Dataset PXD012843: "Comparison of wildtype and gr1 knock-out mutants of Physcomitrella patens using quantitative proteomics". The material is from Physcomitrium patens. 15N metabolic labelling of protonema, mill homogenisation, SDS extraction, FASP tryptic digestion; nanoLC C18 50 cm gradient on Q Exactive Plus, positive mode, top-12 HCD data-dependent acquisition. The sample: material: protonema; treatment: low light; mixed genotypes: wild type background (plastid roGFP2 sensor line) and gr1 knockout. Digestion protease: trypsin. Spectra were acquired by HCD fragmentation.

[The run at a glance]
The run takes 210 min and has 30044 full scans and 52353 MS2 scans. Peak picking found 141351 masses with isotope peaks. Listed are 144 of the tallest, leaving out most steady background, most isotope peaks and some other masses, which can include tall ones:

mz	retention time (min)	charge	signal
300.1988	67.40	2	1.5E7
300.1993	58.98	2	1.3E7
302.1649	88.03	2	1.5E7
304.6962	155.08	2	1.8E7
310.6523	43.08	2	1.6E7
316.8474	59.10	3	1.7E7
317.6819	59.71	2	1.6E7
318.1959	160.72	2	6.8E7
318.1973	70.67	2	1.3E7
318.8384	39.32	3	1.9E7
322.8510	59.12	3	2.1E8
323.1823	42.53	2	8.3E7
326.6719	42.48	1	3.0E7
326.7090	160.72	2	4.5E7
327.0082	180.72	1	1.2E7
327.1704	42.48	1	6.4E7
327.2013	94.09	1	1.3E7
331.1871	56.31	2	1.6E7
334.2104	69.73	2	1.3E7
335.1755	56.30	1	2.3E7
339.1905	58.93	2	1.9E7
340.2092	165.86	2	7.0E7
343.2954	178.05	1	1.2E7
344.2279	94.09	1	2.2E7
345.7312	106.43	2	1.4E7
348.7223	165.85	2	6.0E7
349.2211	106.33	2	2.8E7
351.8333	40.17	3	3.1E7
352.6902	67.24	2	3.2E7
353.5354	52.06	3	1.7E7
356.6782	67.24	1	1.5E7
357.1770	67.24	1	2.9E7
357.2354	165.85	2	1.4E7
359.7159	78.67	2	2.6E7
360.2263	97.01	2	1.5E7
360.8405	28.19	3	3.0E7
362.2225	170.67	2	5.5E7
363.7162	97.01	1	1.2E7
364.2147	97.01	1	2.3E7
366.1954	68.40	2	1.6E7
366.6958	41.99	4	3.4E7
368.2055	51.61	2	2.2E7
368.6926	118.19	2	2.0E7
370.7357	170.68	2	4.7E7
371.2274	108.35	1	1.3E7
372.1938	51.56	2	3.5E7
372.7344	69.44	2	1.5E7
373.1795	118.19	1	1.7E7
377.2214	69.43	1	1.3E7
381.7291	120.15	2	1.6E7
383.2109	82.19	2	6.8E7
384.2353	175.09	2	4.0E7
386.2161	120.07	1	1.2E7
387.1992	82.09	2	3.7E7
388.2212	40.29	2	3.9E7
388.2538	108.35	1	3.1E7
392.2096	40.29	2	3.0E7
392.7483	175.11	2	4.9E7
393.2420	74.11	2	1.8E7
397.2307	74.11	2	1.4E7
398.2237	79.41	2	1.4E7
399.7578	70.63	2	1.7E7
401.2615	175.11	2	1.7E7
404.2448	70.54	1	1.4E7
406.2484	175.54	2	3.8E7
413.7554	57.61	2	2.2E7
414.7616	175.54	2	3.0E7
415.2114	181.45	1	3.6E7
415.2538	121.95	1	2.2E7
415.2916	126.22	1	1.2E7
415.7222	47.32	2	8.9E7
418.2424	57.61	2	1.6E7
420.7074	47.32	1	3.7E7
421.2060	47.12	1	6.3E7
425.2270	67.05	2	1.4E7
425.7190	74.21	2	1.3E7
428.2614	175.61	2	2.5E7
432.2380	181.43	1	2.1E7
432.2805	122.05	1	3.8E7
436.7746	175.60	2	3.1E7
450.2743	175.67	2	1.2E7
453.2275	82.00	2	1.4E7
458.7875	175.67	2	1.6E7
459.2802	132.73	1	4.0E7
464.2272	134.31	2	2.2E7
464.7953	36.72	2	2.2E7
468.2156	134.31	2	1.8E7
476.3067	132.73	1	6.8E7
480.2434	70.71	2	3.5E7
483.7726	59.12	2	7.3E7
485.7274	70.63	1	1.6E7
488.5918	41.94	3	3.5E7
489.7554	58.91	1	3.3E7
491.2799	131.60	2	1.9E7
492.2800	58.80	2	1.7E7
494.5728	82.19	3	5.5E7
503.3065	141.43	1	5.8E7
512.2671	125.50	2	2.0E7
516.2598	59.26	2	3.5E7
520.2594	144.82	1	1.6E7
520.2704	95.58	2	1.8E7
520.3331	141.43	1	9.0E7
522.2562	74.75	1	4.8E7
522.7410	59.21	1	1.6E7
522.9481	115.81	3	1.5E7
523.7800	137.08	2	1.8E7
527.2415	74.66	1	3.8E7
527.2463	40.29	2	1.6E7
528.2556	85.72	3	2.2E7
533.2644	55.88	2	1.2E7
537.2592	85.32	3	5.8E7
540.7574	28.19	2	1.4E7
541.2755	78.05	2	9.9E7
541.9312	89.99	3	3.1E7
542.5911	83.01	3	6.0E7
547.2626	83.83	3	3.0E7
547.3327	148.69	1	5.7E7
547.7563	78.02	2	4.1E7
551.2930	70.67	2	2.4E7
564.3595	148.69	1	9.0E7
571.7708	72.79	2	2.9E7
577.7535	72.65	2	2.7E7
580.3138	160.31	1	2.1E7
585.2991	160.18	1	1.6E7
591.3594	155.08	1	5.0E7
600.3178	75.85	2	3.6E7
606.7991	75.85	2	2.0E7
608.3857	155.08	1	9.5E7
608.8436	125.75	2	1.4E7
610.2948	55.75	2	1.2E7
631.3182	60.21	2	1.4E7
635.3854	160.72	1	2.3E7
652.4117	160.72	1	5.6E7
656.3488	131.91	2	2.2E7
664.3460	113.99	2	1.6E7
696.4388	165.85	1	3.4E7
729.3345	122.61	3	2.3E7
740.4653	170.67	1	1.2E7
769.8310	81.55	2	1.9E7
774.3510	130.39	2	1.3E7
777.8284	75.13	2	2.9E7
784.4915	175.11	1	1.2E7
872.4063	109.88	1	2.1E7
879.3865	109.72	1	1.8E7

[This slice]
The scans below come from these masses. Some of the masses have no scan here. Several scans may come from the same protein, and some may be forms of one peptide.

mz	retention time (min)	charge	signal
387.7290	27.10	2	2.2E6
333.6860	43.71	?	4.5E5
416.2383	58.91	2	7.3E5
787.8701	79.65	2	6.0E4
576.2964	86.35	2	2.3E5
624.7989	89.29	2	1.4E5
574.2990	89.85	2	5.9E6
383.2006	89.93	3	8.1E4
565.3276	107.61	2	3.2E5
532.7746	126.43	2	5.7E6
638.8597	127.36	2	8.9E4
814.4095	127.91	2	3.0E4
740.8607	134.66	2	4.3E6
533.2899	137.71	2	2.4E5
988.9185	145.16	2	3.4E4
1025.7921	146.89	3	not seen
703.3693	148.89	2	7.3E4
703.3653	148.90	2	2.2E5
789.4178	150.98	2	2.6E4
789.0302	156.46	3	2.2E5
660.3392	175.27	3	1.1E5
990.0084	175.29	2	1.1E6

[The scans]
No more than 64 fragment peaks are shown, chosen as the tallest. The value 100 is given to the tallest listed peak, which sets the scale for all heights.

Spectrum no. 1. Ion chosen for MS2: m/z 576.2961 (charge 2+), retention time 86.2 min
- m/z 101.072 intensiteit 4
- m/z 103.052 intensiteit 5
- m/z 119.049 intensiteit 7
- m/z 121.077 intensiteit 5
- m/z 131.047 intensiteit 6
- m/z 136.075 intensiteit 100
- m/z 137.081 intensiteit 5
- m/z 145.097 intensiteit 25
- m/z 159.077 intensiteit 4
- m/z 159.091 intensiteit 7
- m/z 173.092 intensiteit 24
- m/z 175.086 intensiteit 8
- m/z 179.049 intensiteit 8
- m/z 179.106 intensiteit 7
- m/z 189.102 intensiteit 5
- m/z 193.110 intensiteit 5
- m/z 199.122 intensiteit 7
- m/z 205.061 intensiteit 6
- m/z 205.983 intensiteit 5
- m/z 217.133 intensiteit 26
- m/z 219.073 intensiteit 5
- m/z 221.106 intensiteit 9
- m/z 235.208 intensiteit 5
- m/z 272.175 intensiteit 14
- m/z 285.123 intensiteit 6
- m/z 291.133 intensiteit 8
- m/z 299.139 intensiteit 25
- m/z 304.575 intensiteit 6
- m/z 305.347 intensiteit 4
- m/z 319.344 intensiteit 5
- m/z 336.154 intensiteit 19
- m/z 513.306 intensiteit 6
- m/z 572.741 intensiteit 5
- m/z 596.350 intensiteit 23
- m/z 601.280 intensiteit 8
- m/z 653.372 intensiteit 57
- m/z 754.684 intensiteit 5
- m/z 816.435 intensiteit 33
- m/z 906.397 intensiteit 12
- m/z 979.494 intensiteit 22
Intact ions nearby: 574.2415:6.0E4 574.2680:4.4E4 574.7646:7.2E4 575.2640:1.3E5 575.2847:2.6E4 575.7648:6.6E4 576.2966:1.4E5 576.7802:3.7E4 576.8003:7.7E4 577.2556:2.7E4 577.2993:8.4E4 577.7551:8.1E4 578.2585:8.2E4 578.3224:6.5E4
Fragment assignments: 596.350 [y5], 653.372 [y6 +G], 816.435 [y7 +Y], 979.494 [y8 +Y], 173.092 [b2 +TA], 336.154 [b3 +Y], 145.097 [a2], 136.075 [Y immonium], 137.081 [Y immonium isotope]
First choice: TAYYGPNRPL (0.80)
Source protein: a variant or close relative of Chlorophyll a-b binding protein, chloroplastic (LOC112282490, A0A2K1KKR9), if the peptide is right

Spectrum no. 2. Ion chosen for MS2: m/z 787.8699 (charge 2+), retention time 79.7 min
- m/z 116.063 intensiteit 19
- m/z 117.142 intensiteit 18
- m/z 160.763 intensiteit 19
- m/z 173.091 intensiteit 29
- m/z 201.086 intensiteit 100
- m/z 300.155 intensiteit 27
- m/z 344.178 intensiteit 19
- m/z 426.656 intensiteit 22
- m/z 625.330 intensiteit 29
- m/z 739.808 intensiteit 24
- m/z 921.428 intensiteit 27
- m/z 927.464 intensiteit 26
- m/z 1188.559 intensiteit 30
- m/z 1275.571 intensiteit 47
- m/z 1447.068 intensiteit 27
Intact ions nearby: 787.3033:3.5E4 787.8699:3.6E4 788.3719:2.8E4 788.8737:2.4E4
Fragment assignments: 625.330 [y6], 927.464 [y9 +SSQ], 1188.559 [y12 +SSS], 1275.571 [y13 +S], 201.086 [b2 +EA], 300.155 [b3 +V], 173.091 [a2]
First choice: EAVSSSSSSQGGHELL (0.90)
Source protein: pyruvate dehydrogenase (acetyl-transferring) (LOC112276394, A9SPL8)

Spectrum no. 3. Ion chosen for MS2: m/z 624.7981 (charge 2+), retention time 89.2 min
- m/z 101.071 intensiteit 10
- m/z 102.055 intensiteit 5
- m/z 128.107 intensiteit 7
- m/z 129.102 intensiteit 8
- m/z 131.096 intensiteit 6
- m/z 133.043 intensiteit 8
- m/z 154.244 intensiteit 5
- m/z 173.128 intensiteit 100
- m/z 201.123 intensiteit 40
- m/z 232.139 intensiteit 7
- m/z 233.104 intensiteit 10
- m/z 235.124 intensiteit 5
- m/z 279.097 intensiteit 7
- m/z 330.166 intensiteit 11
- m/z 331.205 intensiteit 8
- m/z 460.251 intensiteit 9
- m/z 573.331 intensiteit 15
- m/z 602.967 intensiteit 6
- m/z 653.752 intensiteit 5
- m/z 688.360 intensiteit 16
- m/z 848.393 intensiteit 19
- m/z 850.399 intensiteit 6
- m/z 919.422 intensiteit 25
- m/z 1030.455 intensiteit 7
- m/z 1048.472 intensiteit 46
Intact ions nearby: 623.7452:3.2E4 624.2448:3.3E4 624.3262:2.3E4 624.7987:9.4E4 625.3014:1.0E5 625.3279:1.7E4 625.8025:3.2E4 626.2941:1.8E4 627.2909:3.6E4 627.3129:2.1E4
Fragment assignments: 232.139 [y2 +GR], 331.205 [y3 +V], 460.251 [y4 +E], 573.331 [y5 +L], 688.360 [y6 +D], 848.393 [y7 +C(cam)], 919.422 [y8 +A], 1048.472 [y9 +E], 201.123 [b2 +TV], 330.166 [b3 +E], 1030.455 [y9-H2O], 173.128 [a2], 102.055 [E immonium], 133.043 [C(cam) immonium]
First choice: TVEAC(cam)DLEVGR (0.99)
Source protein: GH3-like protein (GH3-1, Q70ZZ8)

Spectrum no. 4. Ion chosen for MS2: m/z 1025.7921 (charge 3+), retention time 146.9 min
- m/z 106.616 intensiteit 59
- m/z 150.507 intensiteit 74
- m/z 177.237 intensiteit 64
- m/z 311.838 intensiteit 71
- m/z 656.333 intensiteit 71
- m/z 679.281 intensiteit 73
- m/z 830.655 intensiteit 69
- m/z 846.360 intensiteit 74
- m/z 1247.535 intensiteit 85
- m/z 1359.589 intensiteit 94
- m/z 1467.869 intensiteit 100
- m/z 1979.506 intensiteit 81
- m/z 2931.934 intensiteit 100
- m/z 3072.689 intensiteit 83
Fragment assignments: 846.360 [y8], 1359.589 [y13], 679.281 [b12(2+)]
First choice: EGLGEEMERDPNVC(cam)VIGEDVGDYGGSYK as its M+1 isotope (0.60)
Source protein: pyruvate dehydrogenase (acetyl-transferring) (LOC112276394, A9SPL8), if the peptide is right

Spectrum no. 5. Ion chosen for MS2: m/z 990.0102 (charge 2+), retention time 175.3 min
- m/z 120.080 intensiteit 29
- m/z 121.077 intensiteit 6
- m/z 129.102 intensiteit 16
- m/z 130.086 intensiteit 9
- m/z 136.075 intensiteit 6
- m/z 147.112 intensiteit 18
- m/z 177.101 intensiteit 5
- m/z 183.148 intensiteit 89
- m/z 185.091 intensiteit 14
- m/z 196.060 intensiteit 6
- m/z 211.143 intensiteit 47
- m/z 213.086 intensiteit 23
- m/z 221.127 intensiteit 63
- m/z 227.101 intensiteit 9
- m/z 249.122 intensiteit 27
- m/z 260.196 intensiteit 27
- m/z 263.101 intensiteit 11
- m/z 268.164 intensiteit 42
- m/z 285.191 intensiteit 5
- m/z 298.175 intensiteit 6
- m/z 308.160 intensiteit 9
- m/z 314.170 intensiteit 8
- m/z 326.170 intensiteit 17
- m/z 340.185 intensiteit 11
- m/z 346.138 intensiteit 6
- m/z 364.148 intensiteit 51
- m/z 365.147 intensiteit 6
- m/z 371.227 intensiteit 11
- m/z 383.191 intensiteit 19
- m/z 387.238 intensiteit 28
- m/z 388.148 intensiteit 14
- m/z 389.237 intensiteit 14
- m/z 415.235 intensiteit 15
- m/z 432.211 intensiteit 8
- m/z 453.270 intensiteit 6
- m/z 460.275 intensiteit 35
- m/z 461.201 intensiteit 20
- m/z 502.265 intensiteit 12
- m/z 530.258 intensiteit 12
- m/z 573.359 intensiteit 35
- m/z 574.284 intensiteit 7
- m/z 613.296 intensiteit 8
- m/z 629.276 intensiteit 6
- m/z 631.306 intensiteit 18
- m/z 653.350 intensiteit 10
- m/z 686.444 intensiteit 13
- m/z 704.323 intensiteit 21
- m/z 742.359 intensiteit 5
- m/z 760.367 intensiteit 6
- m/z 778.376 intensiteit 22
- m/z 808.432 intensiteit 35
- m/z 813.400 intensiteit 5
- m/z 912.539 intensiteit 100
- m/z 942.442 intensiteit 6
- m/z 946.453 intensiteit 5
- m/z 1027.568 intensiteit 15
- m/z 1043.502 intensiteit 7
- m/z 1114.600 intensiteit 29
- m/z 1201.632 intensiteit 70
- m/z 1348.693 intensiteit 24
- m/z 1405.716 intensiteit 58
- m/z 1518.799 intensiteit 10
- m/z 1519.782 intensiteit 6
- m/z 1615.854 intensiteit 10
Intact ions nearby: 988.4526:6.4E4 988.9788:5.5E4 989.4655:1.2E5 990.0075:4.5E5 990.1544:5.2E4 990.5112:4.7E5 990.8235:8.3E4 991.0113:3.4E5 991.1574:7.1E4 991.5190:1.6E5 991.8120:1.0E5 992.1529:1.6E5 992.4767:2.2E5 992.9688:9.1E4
Fragment assignments: 147.112 [y1 +K], 260.196 [y2 +L], 389.237 [y3 +E], 460.275 [y4 +A], 573.359 [y5 +L], 686.444 [y6 +I], 912.539 [y8 +PE], 1027.568 [y9 +D], 1114.600 [y10 +S], 1201.632 [y11 +S], 1348.693 [y12 +F], 1405.716 [y13 +G], 1518.799 [y14 +L], 1615.854 [y15 +P], 808.432 [y15(2+)], 249.122 [b2 +TF], 364.148 [b3 +D], 461.201 [b4 +P], 574.284 [b5 +L], 631.306 [b6 +G], 778.376 [b7 +F], 129.102 [y1-H2O], 130.086 [y1-NH3], 371.227 [y3-H2O], 346.138 [b3-H2O], 613.296 [b6-H2O], 760.367 [b7-H2O], 221.127 [a2], 183.148 [int(PL-CO)], 185.091 [int(DP-CO)], 211.143 [int(PL)], 213.086 [int(DP)], 227.101 [int(PE)], 263.101 [int(FD)], 268.164 [int(PLG)], 314.170 [int(LAE)], 326.170 [int(DPL)], 340.185 [int(PEI)], 383.191 [int(DPLG)], 415.235 [int(PLGF)], 453.270 [int(PEIL)], 502.265 [int(PLGFS)], 653.350 [int(PEILAE)], 120.080 [F immonium]
First choice: TFDPLGFSSDPEILAELK (0.99)
Source protein: Chlorophyll a-b binding protein, chloroplastic (LOC112282490, A0A2K1KKR9)

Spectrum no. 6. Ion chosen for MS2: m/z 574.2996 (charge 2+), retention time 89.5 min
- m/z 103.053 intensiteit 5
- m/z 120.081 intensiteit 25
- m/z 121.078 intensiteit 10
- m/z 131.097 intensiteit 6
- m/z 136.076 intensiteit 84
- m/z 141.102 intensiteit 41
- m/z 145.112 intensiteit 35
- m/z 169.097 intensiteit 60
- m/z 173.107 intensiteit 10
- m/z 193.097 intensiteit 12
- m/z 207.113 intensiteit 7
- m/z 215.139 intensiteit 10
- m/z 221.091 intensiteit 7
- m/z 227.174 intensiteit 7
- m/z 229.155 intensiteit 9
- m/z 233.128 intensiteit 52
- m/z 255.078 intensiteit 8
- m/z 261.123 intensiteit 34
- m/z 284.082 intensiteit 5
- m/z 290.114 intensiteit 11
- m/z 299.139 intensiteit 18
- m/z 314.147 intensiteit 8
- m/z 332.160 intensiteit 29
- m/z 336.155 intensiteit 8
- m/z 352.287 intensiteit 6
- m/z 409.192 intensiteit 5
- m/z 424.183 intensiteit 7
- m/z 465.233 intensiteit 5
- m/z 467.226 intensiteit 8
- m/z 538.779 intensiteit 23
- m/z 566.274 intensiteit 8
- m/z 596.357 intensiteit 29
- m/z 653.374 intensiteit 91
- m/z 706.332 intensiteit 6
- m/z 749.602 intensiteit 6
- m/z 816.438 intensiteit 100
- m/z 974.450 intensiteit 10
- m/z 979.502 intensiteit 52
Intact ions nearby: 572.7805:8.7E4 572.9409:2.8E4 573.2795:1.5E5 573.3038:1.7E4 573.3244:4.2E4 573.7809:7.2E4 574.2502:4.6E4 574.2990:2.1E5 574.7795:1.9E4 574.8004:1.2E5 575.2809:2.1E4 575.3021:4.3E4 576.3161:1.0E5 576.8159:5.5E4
Fragment assignments: 229.155 [y2 +PL], 596.357 [y5 +PNR], 653.374 [y6 +G], 816.438 [y7 +Y], 979.502 [y8 +Y], 538.779 [y9(2+) +P], 169.097 [b2 +AP], 332.160 [b3 +Y], 314.147 [b3-H2O], 141.102 [a2], 193.097 [int(YG-CO)], 221.091 [int(YG)], 233.128 [int(PY-CO)], 261.123 [int(PY)], 136.076 [Y immonium]
First choice: APYYGPNRPL (0.99)
Source protein: Chlorophyll a-b binding protein, chloroplastic (LOC112282490, A0A2K1KKR9)

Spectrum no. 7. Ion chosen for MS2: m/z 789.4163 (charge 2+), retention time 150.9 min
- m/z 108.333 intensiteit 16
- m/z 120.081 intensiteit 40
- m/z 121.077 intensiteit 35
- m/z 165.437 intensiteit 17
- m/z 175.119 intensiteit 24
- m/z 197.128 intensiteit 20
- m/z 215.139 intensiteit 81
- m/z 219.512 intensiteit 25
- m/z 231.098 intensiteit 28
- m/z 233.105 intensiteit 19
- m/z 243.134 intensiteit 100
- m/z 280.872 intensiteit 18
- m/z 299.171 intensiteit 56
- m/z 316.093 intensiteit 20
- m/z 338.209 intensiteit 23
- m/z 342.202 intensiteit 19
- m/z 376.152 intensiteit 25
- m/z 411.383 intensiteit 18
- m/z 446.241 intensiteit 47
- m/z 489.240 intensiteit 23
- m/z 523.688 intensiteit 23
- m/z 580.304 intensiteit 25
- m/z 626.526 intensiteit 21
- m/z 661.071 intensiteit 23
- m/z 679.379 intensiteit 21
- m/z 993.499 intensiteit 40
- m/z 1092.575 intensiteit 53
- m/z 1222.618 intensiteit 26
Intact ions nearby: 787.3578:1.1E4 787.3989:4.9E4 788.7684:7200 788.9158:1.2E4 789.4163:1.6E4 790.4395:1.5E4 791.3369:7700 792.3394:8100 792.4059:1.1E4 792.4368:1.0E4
Fragment assignments: 175.119 [y1 +R], 580.304 [y4 +EYL], 679.379 [y5 +V], 993.499 [y8 +QAD], 1092.575 [y9 +V], 243.134 [b2 +EI], 338.209 [b3-H2O], 215.139 [a2], 299.171 [int(VQA)], 342.202 [int(LEV)]
First choice: EILEVQADVEYLR as its M+1 isotope (0.99)
Source protein: GH3-like protein (GH3-1, Q70ZZ8)

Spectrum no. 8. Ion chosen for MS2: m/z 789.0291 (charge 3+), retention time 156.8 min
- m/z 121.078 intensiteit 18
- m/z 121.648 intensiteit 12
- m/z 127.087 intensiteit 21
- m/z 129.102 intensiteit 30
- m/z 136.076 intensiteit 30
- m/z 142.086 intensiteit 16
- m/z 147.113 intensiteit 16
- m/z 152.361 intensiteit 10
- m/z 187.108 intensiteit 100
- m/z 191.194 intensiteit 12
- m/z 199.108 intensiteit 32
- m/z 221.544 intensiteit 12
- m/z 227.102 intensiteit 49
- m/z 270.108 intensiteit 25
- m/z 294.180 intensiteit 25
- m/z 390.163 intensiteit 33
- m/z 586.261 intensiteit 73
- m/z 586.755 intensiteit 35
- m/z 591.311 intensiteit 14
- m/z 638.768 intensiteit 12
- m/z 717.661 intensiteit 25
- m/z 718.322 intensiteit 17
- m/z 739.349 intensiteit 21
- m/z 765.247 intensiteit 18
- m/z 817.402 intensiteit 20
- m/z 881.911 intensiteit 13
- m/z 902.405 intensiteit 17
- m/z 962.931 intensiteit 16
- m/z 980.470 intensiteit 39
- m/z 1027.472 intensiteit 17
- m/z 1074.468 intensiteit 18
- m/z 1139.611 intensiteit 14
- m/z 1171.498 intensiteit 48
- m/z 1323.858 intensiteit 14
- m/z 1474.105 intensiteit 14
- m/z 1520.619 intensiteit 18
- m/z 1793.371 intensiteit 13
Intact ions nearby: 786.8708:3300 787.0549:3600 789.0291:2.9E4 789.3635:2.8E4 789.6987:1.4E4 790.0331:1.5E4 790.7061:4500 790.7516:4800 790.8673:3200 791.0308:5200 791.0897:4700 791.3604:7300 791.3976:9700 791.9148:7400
Fragment assignments: 147.113 [y1 +K], 294.180 [y2 +F], 739.349 [y6], 902.405 [y7 +Y], 1074.468 [y9 +GD], 1171.498 [y10 +P], 586.261 [y10(2+)], 1520.619 [y13 +GEY], 962.931 [y16(2+) +YLK], 1027.472 [y17(2+) +E], 717.661 [y18(3+) +P], 129.102 [y1-H2O], 187.108 [a2], 199.108 [int(PE-CO)], 227.102 [int(PE)], 270.108 [int(PGD)], 390.163 [int(PEY)], 136.076 [Y immonium]
First choice: DVPEYLKGEYPGDYGC(cam)DIFK (0.90)
Source protein: Chlorophyll a-b binding protein, chloroplastic (LOC112282490, A0A2K1KKR9)

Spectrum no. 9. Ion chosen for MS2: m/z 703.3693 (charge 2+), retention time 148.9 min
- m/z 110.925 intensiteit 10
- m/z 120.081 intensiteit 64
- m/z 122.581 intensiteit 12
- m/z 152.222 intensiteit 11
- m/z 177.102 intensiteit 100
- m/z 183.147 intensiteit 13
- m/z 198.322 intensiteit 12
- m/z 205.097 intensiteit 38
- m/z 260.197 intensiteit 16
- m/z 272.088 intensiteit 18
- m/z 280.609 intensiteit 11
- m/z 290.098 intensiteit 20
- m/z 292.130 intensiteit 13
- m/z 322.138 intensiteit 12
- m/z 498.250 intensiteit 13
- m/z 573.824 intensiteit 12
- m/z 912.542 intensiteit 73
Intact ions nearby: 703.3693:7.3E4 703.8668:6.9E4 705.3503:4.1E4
Relative to scan 5, this peptide measures about 573.28 Da lighter. Shared peaks include scan 5's y2 and y8. Shifted by that mass: scan 5's b7 to 205.097 (b2 here).
Fragment assignments: 260.197 [y2 +LK], 912.542 [y8], 205.097 [b2 +GF], 292.130 [b3 +S], 177.102 [a2], 272.088 [int(SSD-H2O)], 290.098 [int(SSD)], 322.138 [int(FSS)], 120.081 [F immonium]
First choice: GFSSDPEILAELK (0.70)
Source protein: Chlorophyll a-b binding protein, chloroplastic (LOC112282490, A0A2K1KKR9), if the peptide is right

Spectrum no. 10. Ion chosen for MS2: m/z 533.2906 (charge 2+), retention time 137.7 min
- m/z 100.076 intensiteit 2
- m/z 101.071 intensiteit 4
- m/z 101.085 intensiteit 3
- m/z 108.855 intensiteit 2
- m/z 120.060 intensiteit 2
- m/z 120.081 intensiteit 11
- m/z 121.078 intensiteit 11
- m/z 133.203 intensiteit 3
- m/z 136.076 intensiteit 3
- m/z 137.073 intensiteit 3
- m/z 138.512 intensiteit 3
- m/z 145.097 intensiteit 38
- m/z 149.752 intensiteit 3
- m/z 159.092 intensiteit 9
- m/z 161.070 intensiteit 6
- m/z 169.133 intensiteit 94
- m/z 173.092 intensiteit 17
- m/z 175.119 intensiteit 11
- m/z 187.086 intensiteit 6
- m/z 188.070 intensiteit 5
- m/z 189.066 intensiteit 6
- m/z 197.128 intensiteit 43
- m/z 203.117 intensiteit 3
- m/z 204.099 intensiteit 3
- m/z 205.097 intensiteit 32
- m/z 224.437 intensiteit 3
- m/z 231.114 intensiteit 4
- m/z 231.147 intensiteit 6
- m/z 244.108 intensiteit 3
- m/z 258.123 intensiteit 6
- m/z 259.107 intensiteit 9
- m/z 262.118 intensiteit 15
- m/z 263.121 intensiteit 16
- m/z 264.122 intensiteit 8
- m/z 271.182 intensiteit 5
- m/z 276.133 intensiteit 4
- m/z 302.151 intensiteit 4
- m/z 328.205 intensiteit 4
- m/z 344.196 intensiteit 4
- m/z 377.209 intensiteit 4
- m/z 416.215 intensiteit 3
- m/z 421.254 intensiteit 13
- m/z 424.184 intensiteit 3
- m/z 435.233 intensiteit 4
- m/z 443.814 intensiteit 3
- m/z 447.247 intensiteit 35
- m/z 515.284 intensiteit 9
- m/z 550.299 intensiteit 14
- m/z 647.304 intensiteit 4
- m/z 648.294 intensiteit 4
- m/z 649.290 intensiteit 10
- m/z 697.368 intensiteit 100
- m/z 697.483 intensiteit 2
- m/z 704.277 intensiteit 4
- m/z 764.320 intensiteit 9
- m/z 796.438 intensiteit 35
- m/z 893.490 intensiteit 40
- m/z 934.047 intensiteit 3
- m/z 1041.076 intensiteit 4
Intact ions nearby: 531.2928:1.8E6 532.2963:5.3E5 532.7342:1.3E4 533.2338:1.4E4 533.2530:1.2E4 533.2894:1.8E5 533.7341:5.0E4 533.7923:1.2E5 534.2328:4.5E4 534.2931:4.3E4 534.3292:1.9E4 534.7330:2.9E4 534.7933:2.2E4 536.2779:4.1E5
Fragment assignments: 175.119 [y1 +R], 421.254 [y3 +FV], 550.299 [y4 +E], 697.368 [y5 +F], 796.438 [y6 +V], 893.490 [y7 +P], 447.247 [y7(2+)], 173.092 [b2 +TA], 145.097 [a2], 169.133 [int(PV-CO)], 197.128 [int(PV)], 344.196 [int(PVF)], 424.184 [int(FEF)], 120.081 [F immonium]
First choice: TAPVFEFVR (0.99)
Source protein: GH3-like protein (GH3-1, Q70ZZ8)

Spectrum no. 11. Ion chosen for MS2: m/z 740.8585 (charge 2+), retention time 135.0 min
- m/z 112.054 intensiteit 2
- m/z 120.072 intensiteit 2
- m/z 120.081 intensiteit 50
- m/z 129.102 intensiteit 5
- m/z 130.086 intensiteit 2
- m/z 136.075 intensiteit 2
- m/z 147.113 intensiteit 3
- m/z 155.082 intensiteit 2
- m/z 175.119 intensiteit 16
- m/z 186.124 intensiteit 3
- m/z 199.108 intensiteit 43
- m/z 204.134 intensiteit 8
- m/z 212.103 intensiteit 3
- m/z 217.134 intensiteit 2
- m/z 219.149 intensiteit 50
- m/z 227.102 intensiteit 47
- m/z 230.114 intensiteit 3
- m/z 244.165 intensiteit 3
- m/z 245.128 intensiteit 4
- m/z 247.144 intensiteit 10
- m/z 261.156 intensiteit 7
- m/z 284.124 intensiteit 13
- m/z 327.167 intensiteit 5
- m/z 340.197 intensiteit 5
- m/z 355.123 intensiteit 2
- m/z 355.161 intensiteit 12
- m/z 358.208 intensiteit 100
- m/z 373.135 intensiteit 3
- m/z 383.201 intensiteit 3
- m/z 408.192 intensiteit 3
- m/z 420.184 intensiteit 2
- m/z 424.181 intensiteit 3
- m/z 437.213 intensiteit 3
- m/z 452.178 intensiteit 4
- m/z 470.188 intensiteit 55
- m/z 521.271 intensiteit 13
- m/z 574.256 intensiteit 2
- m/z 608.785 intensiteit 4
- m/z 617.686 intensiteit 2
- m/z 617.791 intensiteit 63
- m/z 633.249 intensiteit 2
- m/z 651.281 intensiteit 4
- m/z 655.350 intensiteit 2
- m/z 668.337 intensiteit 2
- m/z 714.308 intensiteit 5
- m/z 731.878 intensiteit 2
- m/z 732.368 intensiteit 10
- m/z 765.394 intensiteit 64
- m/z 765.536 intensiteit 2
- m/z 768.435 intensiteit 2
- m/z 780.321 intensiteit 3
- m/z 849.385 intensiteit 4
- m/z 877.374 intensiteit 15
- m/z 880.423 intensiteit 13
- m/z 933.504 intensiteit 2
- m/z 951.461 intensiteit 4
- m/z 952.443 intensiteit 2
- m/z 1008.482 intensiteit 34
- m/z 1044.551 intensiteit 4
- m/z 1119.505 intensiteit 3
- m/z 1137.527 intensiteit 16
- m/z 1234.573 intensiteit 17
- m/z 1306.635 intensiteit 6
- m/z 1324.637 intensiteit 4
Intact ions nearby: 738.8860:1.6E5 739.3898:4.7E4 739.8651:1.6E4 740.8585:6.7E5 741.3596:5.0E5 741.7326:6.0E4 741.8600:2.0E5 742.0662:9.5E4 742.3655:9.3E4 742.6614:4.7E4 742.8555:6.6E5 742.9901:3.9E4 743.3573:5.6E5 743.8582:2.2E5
Fragment assignments: 147.113 [y1 +K], 204.134 [y2 +G], 261.156 [y3 +G], 358.208 [y4 +P], 521.271 [y5 +Y], 668.337 [y6 +F], 765.394 [y7 +P], 383.201 [y7(2+)], 880.423 [y8 +D], 951.461 [y9 +A], 1008.482 [y10 +G], 1137.527 [y11 +E], 1234.573 [y12 +P], 617.791 [y12(2+)], 247.144 [b2 +FV], 129.102 [y1-H2O], 130.086 [y1-NH3], 186.124 [y2-H2O], 340.197 [y4-H2O], 1119.505 [y11-H2O], 608.785 [y12-H2O(2+)], 219.149 [a2], 155.082 [int(PG)], 199.108 [int(PE-CO)], 212.103 [int(PGG)], 217.134 [int(PF-CO)], 227.102 [int(PE)], 245.128 [int(PF)], 284.124 [int(PEG)], 355.161 [int(PEGA)], 373.135 [int(EGAD)], 408.192 [int(PFY)], 470.188 [int(PEGAD)], 120.081 [F immonium], 136.075 [Y immonium]
First choice: FVPEGADPFYPGGK (0.99)
Source protein: Chlorophyll a-b binding protein, chloroplastic (LOC112282490, A0A2K1KKR9)

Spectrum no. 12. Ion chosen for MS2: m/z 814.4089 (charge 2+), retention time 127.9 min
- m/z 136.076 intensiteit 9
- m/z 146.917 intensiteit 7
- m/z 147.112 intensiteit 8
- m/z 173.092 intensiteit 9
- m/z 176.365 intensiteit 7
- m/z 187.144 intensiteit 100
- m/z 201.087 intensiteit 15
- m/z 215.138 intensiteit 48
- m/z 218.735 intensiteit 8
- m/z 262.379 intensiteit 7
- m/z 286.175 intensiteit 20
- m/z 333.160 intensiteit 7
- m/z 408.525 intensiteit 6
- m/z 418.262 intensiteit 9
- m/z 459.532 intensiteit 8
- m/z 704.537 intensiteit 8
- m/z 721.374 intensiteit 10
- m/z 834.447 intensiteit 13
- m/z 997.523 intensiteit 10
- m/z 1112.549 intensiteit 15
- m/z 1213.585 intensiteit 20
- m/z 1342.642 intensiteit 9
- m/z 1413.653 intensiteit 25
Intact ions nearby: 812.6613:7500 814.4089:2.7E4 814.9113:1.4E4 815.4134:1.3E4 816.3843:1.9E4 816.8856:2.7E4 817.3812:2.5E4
Fragment assignments: 147.112 [y1 +K], 418.262 [y4 +TGI], 721.374 [y7 +TSD], 834.447 [y8 +L], 997.523 [y9 +Y], 1112.549 [y10 +D], 1213.585 [y11 +T], 1342.642 [y12 +E], 1413.653 [y13 +A], 215.138 [b2 +TI], 286.175 [b3 +A], 187.144 [a2], 173.092 [int(AE-CO)], 201.087 [int(AE)], 136.076 [Y immonium]
First choice: TIAETDYLTSDTGIK (0.99)
Source protein: peptidylprolyl isomerase (PHYPA_029450, A0A2K1IDE4)

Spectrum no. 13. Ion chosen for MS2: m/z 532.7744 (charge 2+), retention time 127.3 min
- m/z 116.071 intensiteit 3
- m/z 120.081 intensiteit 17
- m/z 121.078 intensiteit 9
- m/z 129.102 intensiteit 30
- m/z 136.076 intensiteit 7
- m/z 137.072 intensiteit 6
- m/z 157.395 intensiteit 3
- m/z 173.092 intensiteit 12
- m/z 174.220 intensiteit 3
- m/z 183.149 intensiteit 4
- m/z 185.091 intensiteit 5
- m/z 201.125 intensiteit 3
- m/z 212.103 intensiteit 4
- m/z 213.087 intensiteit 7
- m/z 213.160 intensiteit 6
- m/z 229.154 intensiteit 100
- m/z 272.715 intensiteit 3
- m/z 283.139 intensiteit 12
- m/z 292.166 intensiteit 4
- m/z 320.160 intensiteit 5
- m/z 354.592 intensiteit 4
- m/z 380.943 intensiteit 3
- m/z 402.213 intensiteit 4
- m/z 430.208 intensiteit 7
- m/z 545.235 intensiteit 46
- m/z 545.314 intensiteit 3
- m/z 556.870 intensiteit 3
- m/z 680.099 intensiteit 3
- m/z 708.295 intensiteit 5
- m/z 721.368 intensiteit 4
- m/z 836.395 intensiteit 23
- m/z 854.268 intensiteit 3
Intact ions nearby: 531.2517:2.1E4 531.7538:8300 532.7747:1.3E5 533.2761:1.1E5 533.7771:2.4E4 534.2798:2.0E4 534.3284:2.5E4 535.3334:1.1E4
Fragment assignments: 116.071 [y1 +P], 229.154 [y2 +I], 836.395 [b8], 201.125 [int(LS)], 120.081 [F immonium]
First choice: TFLSGGWSIP (0.25)
Source protein: Cns1/TTC4 wheel domain-containing protein (LOC112295746, A0A2K1IY56), if the peptide is right

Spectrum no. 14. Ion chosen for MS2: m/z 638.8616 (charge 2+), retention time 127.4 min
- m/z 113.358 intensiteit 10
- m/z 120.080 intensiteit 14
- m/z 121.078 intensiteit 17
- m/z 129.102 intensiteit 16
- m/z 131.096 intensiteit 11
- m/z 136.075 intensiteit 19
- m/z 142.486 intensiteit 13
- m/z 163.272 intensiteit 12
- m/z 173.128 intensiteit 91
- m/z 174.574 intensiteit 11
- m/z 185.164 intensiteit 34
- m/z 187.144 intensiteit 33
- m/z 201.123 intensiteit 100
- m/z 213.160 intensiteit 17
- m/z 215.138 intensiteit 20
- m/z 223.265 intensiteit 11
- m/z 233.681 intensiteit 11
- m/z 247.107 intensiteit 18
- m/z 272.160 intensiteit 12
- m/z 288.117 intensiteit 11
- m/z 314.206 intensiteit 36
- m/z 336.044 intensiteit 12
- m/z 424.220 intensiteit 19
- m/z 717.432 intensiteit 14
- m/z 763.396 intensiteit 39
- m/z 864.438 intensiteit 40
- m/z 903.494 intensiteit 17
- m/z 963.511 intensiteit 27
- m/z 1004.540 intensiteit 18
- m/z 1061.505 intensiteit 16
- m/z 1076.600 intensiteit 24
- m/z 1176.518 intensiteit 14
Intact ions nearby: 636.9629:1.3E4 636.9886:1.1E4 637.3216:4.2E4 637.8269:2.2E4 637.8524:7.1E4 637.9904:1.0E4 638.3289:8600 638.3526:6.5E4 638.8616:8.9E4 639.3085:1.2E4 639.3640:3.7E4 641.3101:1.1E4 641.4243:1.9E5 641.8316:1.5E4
Fragment assignments: 424.220 [y4], 763.396 [y7 +PEL], 864.438 [y8 +T], 963.511 [y9 +V], 1076.600 [y10 +I], 201.123 [b2 +TV], 314.206 [b3 +I], 129.102 [y1-H2O], 173.128 [a2], 185.164 [int(VI-CO)], 213.160 [int(VI)], 136.075 [Y immonium]
First choice: TVIVTPELGYGK (0.90)
Source protein: peptidylprolyl isomerase (PHYPA_029450, A0A2K1IDE4)

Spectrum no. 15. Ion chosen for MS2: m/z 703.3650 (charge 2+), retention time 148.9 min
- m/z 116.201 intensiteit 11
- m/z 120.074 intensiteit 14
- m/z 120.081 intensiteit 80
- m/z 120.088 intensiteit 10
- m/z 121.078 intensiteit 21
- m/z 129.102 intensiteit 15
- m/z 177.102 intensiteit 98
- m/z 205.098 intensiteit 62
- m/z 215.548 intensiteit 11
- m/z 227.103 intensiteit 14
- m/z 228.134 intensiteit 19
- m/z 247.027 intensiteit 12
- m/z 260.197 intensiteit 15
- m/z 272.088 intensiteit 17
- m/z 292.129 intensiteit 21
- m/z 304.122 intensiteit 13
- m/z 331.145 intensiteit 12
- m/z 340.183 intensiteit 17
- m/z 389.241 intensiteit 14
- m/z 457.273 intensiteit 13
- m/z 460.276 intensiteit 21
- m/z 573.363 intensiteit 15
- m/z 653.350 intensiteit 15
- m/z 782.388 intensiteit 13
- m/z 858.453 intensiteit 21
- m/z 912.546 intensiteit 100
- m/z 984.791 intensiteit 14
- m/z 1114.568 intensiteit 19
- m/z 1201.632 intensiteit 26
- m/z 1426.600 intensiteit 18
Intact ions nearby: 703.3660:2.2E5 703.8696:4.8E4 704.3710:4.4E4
Relative to scan 5, the neutral mass is about 573.29 Da lighter. The peaks in common include that scan's y2, y3, y4, y5, y8 and y11.
Fragment assignments: 260.197 [y2 +LK], 389.241 [y3 +E], 460.276 [y4 +A], 573.363 [y5 +L], 912.546 [y8 +PEI], 1201.632 [y11 +SSD], 205.098 [b2 +GF], 292.129 [b3 +S], 129.102 [y1-H2O], 177.102 [a2], 227.103 [int(PE)], 653.350 [int(PEILAE)], 120.081 [F immonium]
First choice: GFSSDPEILAELK (0.99)
Source protein: Chlorophyll a-b binding protein, chloroplastic (LOC112282490, A0A2K1KKR9)

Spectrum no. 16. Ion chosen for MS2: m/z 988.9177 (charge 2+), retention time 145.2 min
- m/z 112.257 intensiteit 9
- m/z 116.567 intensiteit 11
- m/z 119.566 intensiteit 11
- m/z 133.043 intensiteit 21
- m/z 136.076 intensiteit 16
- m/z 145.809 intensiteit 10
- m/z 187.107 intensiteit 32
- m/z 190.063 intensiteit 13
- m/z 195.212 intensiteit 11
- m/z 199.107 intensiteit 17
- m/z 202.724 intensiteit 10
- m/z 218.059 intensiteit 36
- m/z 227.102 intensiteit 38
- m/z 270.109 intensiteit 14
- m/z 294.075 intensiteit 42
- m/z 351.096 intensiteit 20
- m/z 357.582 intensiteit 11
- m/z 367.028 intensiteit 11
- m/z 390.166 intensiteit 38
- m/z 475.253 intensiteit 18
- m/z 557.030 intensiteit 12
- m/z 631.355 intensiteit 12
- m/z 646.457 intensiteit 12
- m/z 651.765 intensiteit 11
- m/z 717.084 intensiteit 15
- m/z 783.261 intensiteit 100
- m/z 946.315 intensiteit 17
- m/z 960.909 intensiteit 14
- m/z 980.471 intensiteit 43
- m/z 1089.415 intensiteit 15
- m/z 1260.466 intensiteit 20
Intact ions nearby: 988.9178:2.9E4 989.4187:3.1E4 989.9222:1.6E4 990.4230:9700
Fragment assignments: 294.075 [y2 +C(cam)D], 351.096 [y3 +G], 783.261 [y7], 946.315 [y8 +Y], 1260.466 [y11 +KGE], 187.107 [a2], 270.109 [int(PGD)], 390.166 [int(PEY)], 133.043 [C(cam) immonium], 136.076 [Y immonium]
First choice: DVPEYLKGEYPGDYGC(cam)D (0.80)
Source protein: Chlorophyll a-b binding protein, chloroplastic (LOC112282490, A0A2K1KKR9), if the peptide is right

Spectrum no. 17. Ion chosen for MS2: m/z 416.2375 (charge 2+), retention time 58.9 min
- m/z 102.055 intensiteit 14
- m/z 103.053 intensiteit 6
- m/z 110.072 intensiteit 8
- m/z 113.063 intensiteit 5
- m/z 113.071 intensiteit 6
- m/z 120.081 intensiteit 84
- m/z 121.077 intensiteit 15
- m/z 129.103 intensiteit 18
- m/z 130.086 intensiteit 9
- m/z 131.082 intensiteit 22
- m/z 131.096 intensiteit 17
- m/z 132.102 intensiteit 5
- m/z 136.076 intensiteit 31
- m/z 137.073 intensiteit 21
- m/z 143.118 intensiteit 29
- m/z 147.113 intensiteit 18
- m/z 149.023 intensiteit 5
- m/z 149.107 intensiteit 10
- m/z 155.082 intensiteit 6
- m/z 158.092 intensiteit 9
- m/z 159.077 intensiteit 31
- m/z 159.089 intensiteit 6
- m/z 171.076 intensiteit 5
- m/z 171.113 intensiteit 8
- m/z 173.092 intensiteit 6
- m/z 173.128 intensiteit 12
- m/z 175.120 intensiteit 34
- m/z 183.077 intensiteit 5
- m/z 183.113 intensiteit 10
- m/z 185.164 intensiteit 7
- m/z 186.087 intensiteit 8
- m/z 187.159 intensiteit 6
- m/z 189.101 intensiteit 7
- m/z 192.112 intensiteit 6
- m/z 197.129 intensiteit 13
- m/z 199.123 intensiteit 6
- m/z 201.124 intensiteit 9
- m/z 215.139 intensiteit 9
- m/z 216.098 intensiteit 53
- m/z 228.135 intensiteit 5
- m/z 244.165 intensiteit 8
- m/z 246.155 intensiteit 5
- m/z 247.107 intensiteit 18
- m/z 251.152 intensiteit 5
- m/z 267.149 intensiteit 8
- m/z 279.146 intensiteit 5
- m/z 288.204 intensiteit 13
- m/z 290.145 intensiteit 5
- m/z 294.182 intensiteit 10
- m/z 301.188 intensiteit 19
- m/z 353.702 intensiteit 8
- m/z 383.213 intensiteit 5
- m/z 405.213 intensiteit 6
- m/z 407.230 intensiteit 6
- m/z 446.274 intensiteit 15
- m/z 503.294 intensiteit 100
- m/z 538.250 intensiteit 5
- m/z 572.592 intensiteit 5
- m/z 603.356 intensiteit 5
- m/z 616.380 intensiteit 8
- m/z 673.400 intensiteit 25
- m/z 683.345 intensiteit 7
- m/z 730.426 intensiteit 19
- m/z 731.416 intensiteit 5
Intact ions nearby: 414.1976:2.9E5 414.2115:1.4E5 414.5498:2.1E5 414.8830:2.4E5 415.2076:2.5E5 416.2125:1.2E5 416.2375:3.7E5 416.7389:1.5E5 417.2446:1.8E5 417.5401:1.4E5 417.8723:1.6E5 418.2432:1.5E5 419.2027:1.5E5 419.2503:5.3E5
Fragment assignments: 175.120 [y1 +R], 288.204 [y2 +L], 446.274 [y4 +AS], 503.294 [y5 +G], 616.380 [y6 +I], 673.400 [y7 +G], 730.426 [y8 +G], 159.077 [b2 +TG], 216.098 [b3 +G], 158.092 [y1-NH3], 131.082 [a2], 407.230 [parent-H2O(2+)], 228.135 [int(GGI)]
First choice: TGGIGASLR (0.99)
Source protein: pyruvate dehydrogenase (acetyl-transferring) (LOC112276394, A9SPL8)

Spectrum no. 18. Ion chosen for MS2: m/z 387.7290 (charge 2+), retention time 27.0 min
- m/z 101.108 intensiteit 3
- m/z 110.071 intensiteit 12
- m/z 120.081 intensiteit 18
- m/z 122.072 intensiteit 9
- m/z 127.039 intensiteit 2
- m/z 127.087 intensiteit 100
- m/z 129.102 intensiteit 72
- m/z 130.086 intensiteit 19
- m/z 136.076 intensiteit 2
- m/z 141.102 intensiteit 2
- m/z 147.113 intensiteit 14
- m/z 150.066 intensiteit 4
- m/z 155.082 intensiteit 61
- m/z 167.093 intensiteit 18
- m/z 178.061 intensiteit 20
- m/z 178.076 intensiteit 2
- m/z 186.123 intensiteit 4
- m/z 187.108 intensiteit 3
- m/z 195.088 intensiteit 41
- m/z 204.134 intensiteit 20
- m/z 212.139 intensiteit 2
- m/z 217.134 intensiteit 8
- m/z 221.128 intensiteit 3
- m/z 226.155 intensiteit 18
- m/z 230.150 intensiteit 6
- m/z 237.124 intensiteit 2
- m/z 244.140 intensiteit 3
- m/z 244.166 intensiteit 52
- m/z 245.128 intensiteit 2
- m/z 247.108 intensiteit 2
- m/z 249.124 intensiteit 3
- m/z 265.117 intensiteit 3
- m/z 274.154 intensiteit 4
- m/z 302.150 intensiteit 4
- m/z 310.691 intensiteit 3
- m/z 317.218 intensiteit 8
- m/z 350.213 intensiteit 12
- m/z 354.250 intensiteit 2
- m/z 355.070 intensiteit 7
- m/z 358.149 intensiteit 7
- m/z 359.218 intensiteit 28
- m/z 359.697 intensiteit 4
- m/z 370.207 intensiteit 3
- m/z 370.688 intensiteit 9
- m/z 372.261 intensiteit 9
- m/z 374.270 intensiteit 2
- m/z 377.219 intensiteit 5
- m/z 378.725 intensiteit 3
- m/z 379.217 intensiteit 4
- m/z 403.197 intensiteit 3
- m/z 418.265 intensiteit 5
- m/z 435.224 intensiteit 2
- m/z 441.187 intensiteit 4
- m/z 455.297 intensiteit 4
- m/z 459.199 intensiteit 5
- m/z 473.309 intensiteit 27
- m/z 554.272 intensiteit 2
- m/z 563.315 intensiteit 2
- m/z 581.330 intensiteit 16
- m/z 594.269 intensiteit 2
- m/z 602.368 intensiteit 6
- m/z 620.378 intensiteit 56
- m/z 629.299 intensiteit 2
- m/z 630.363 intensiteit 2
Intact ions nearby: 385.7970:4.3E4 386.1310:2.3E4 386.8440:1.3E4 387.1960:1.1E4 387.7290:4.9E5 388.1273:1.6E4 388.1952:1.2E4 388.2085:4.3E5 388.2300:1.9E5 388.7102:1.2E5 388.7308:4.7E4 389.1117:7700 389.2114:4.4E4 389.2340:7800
Fragment assignments: 147.113 [y1 +K], 244.166 [y2 +P], 372.261 [y3 +K], 473.309 [y4 +T], 620.378 [y5 +F], 310.691 [y5(2+)], 359.218 [y6(2+) +P], 155.082 [b2 +GP], 302.150 [b3 +F], 403.197 [b4 +T], 129.102 [y1-H2O], 130.086 [y1-NH3], 226.155 [y2-H2O], 354.250 [y3-H2O], 455.297 [y4-H2O], 602.368 [y5-H2O], 350.213 [y6-H2O(2+)], 127.087 [a2], 274.154 [a3], 378.725 [parent-H2O(2+)], 379.217 [parent-NH3(2+)], 212.139 [int(TK-H2O)], 217.134 [int(PF-CO)], 221.128 [int(FT-CO)], 230.150 [int(TK)], 245.128 [int(PF)], 249.124 [int(FT)], 377.219 [int(FTK)], 101.108 [K immonium], 120.081 [F immonium]
First choice: GPFTKPK (0.99)
Source protein: Chlorophyll a-b binding protein, chloroplastic (LOC112282490, A0A2K1KKR9)
Probably mixed in: GHYTIGK (2+, m/z 388.21): 195.088 [b2], 204.134 [y2], 317.218 [y3], 358.149 [b3], 418.265 [y4], 459.199 [b4], 581.330 [y5]

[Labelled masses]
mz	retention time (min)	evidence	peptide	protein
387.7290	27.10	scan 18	GPFTKPK	Chlorophyll a-b binding protein, chloroplastic (A0A2K1KKR9)
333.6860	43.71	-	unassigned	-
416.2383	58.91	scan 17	TGGIGASLR	pyruvate dehydrogenase (acetyl-transferring) (A9SPL8)
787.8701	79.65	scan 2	EAVSSSSSSQGGHELL	pyruvate dehydrogenase (acetyl-transferring) (A9SPL8)
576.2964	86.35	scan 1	TAYYGPNRPL (uncertain)	a variant or close relative of Chlorophyll a-b binding protein, chloroplastic (A0A2K1KKR9), if the peptide is right
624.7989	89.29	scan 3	TVEAC(cam)DLEVGR	GH3-1
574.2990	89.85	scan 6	APYYGPNRPL	Chlorophyll a-b binding protein, chloroplastic (A0A2K1KKR9)
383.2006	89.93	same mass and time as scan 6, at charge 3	APYYGPNRPL	Chlorophyll a-b binding protein, chloroplastic (A0A2K1KKR9)
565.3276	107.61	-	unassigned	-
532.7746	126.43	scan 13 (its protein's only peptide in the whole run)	TFLSGGWSIP (only a guess)	Cns1/TTC4 wheel domain-containing protein (A0A2K1IY56), if the peptide is right (rests on one peptide)
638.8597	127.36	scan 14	TVIVTPELGYGK	peptidylprolyl isomerase (A0A2K1IDE4)
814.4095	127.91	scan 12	TIAETDYLTSDTGIK	peptidylprolyl isomerase (A0A2K1IDE4)
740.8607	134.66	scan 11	FVPEGADPFYPGGK	Chlorophyll a-b binding protein, chloroplastic (A0A2K1KKR9)
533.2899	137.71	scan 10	TAPVFEFVR	GH3-1
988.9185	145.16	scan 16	DVPEYLKGEYPGDYGC(cam)D (uncertain)	Chlorophyll a-b binding protein, chloroplastic (A0A2K1KKR9), if the peptide is right
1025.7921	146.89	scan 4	EGLGEEMERDPNVC(cam)VIGEDVGDYGGSYK as its M+1 isotope (uncertain)	pyruvate dehydrogenase (acetyl-transferring) (A9SPL8), if the peptide is right
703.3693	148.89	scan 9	GFSSDPEILAELK (uncertain)	Chlorophyll a-b binding protein, chloroplastic (A0A2K1KKR9), if the peptide is right
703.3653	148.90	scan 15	GFSSDPEILAELK	Chlorophyll a-b binding protein, chloroplastic (A0A2K1KKR9)
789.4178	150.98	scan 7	EILEVQADVEYLR as its M+1 isotope	GH3-1
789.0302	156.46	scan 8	DVPEYLKGEYPGDYGC(cam)DIFK	Chlorophyll a-b binding protein, chloroplastic (A0A2K1KKR9)
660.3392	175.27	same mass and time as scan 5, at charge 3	TFDPLGFSSDPEILAELK	Chlorophyll a-b binding protein, chloroplastic (A0A2K1KKR9)
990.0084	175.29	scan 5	TFDPLGFSSDPEILAELK	Chlorophyll a-b binding protein, chloroplastic (A0A2K1KKR9)

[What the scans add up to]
- Scans 2 and 17: 2 peptides of pyruvate dehydrogenase (acetyl-transferring) (LOC112276394, A9SPL8). These scans cover residues 69-84 and 344-352 of its 405 residues. Scan 4 may belong here too.
- Scans 3, 7 and 10: 3 peptides of GH3-like protein (GH3-1, Q70ZZ8). These scans cover residues 82-94, 427-437 and 466-474 of its 636 residues.
- Scans 5, 6, 8, 11, 15 and 18: 6 peptides of Chlorophyll a-b binding protein, chloroplastic (LOC112282490, A0A2K1KKR9). These scans cover residues 109-118, 121-147 and 242-273 of its 311 residues. Scans 1, 9 and 16 may belong here too.
- Scans 12 and 14: 2 peptides of peptidylprolyl isomerase (PHYPA_029450, A0A2K1IDE4). These scans cover residues 162-176 and 276-287 of its 313 residues.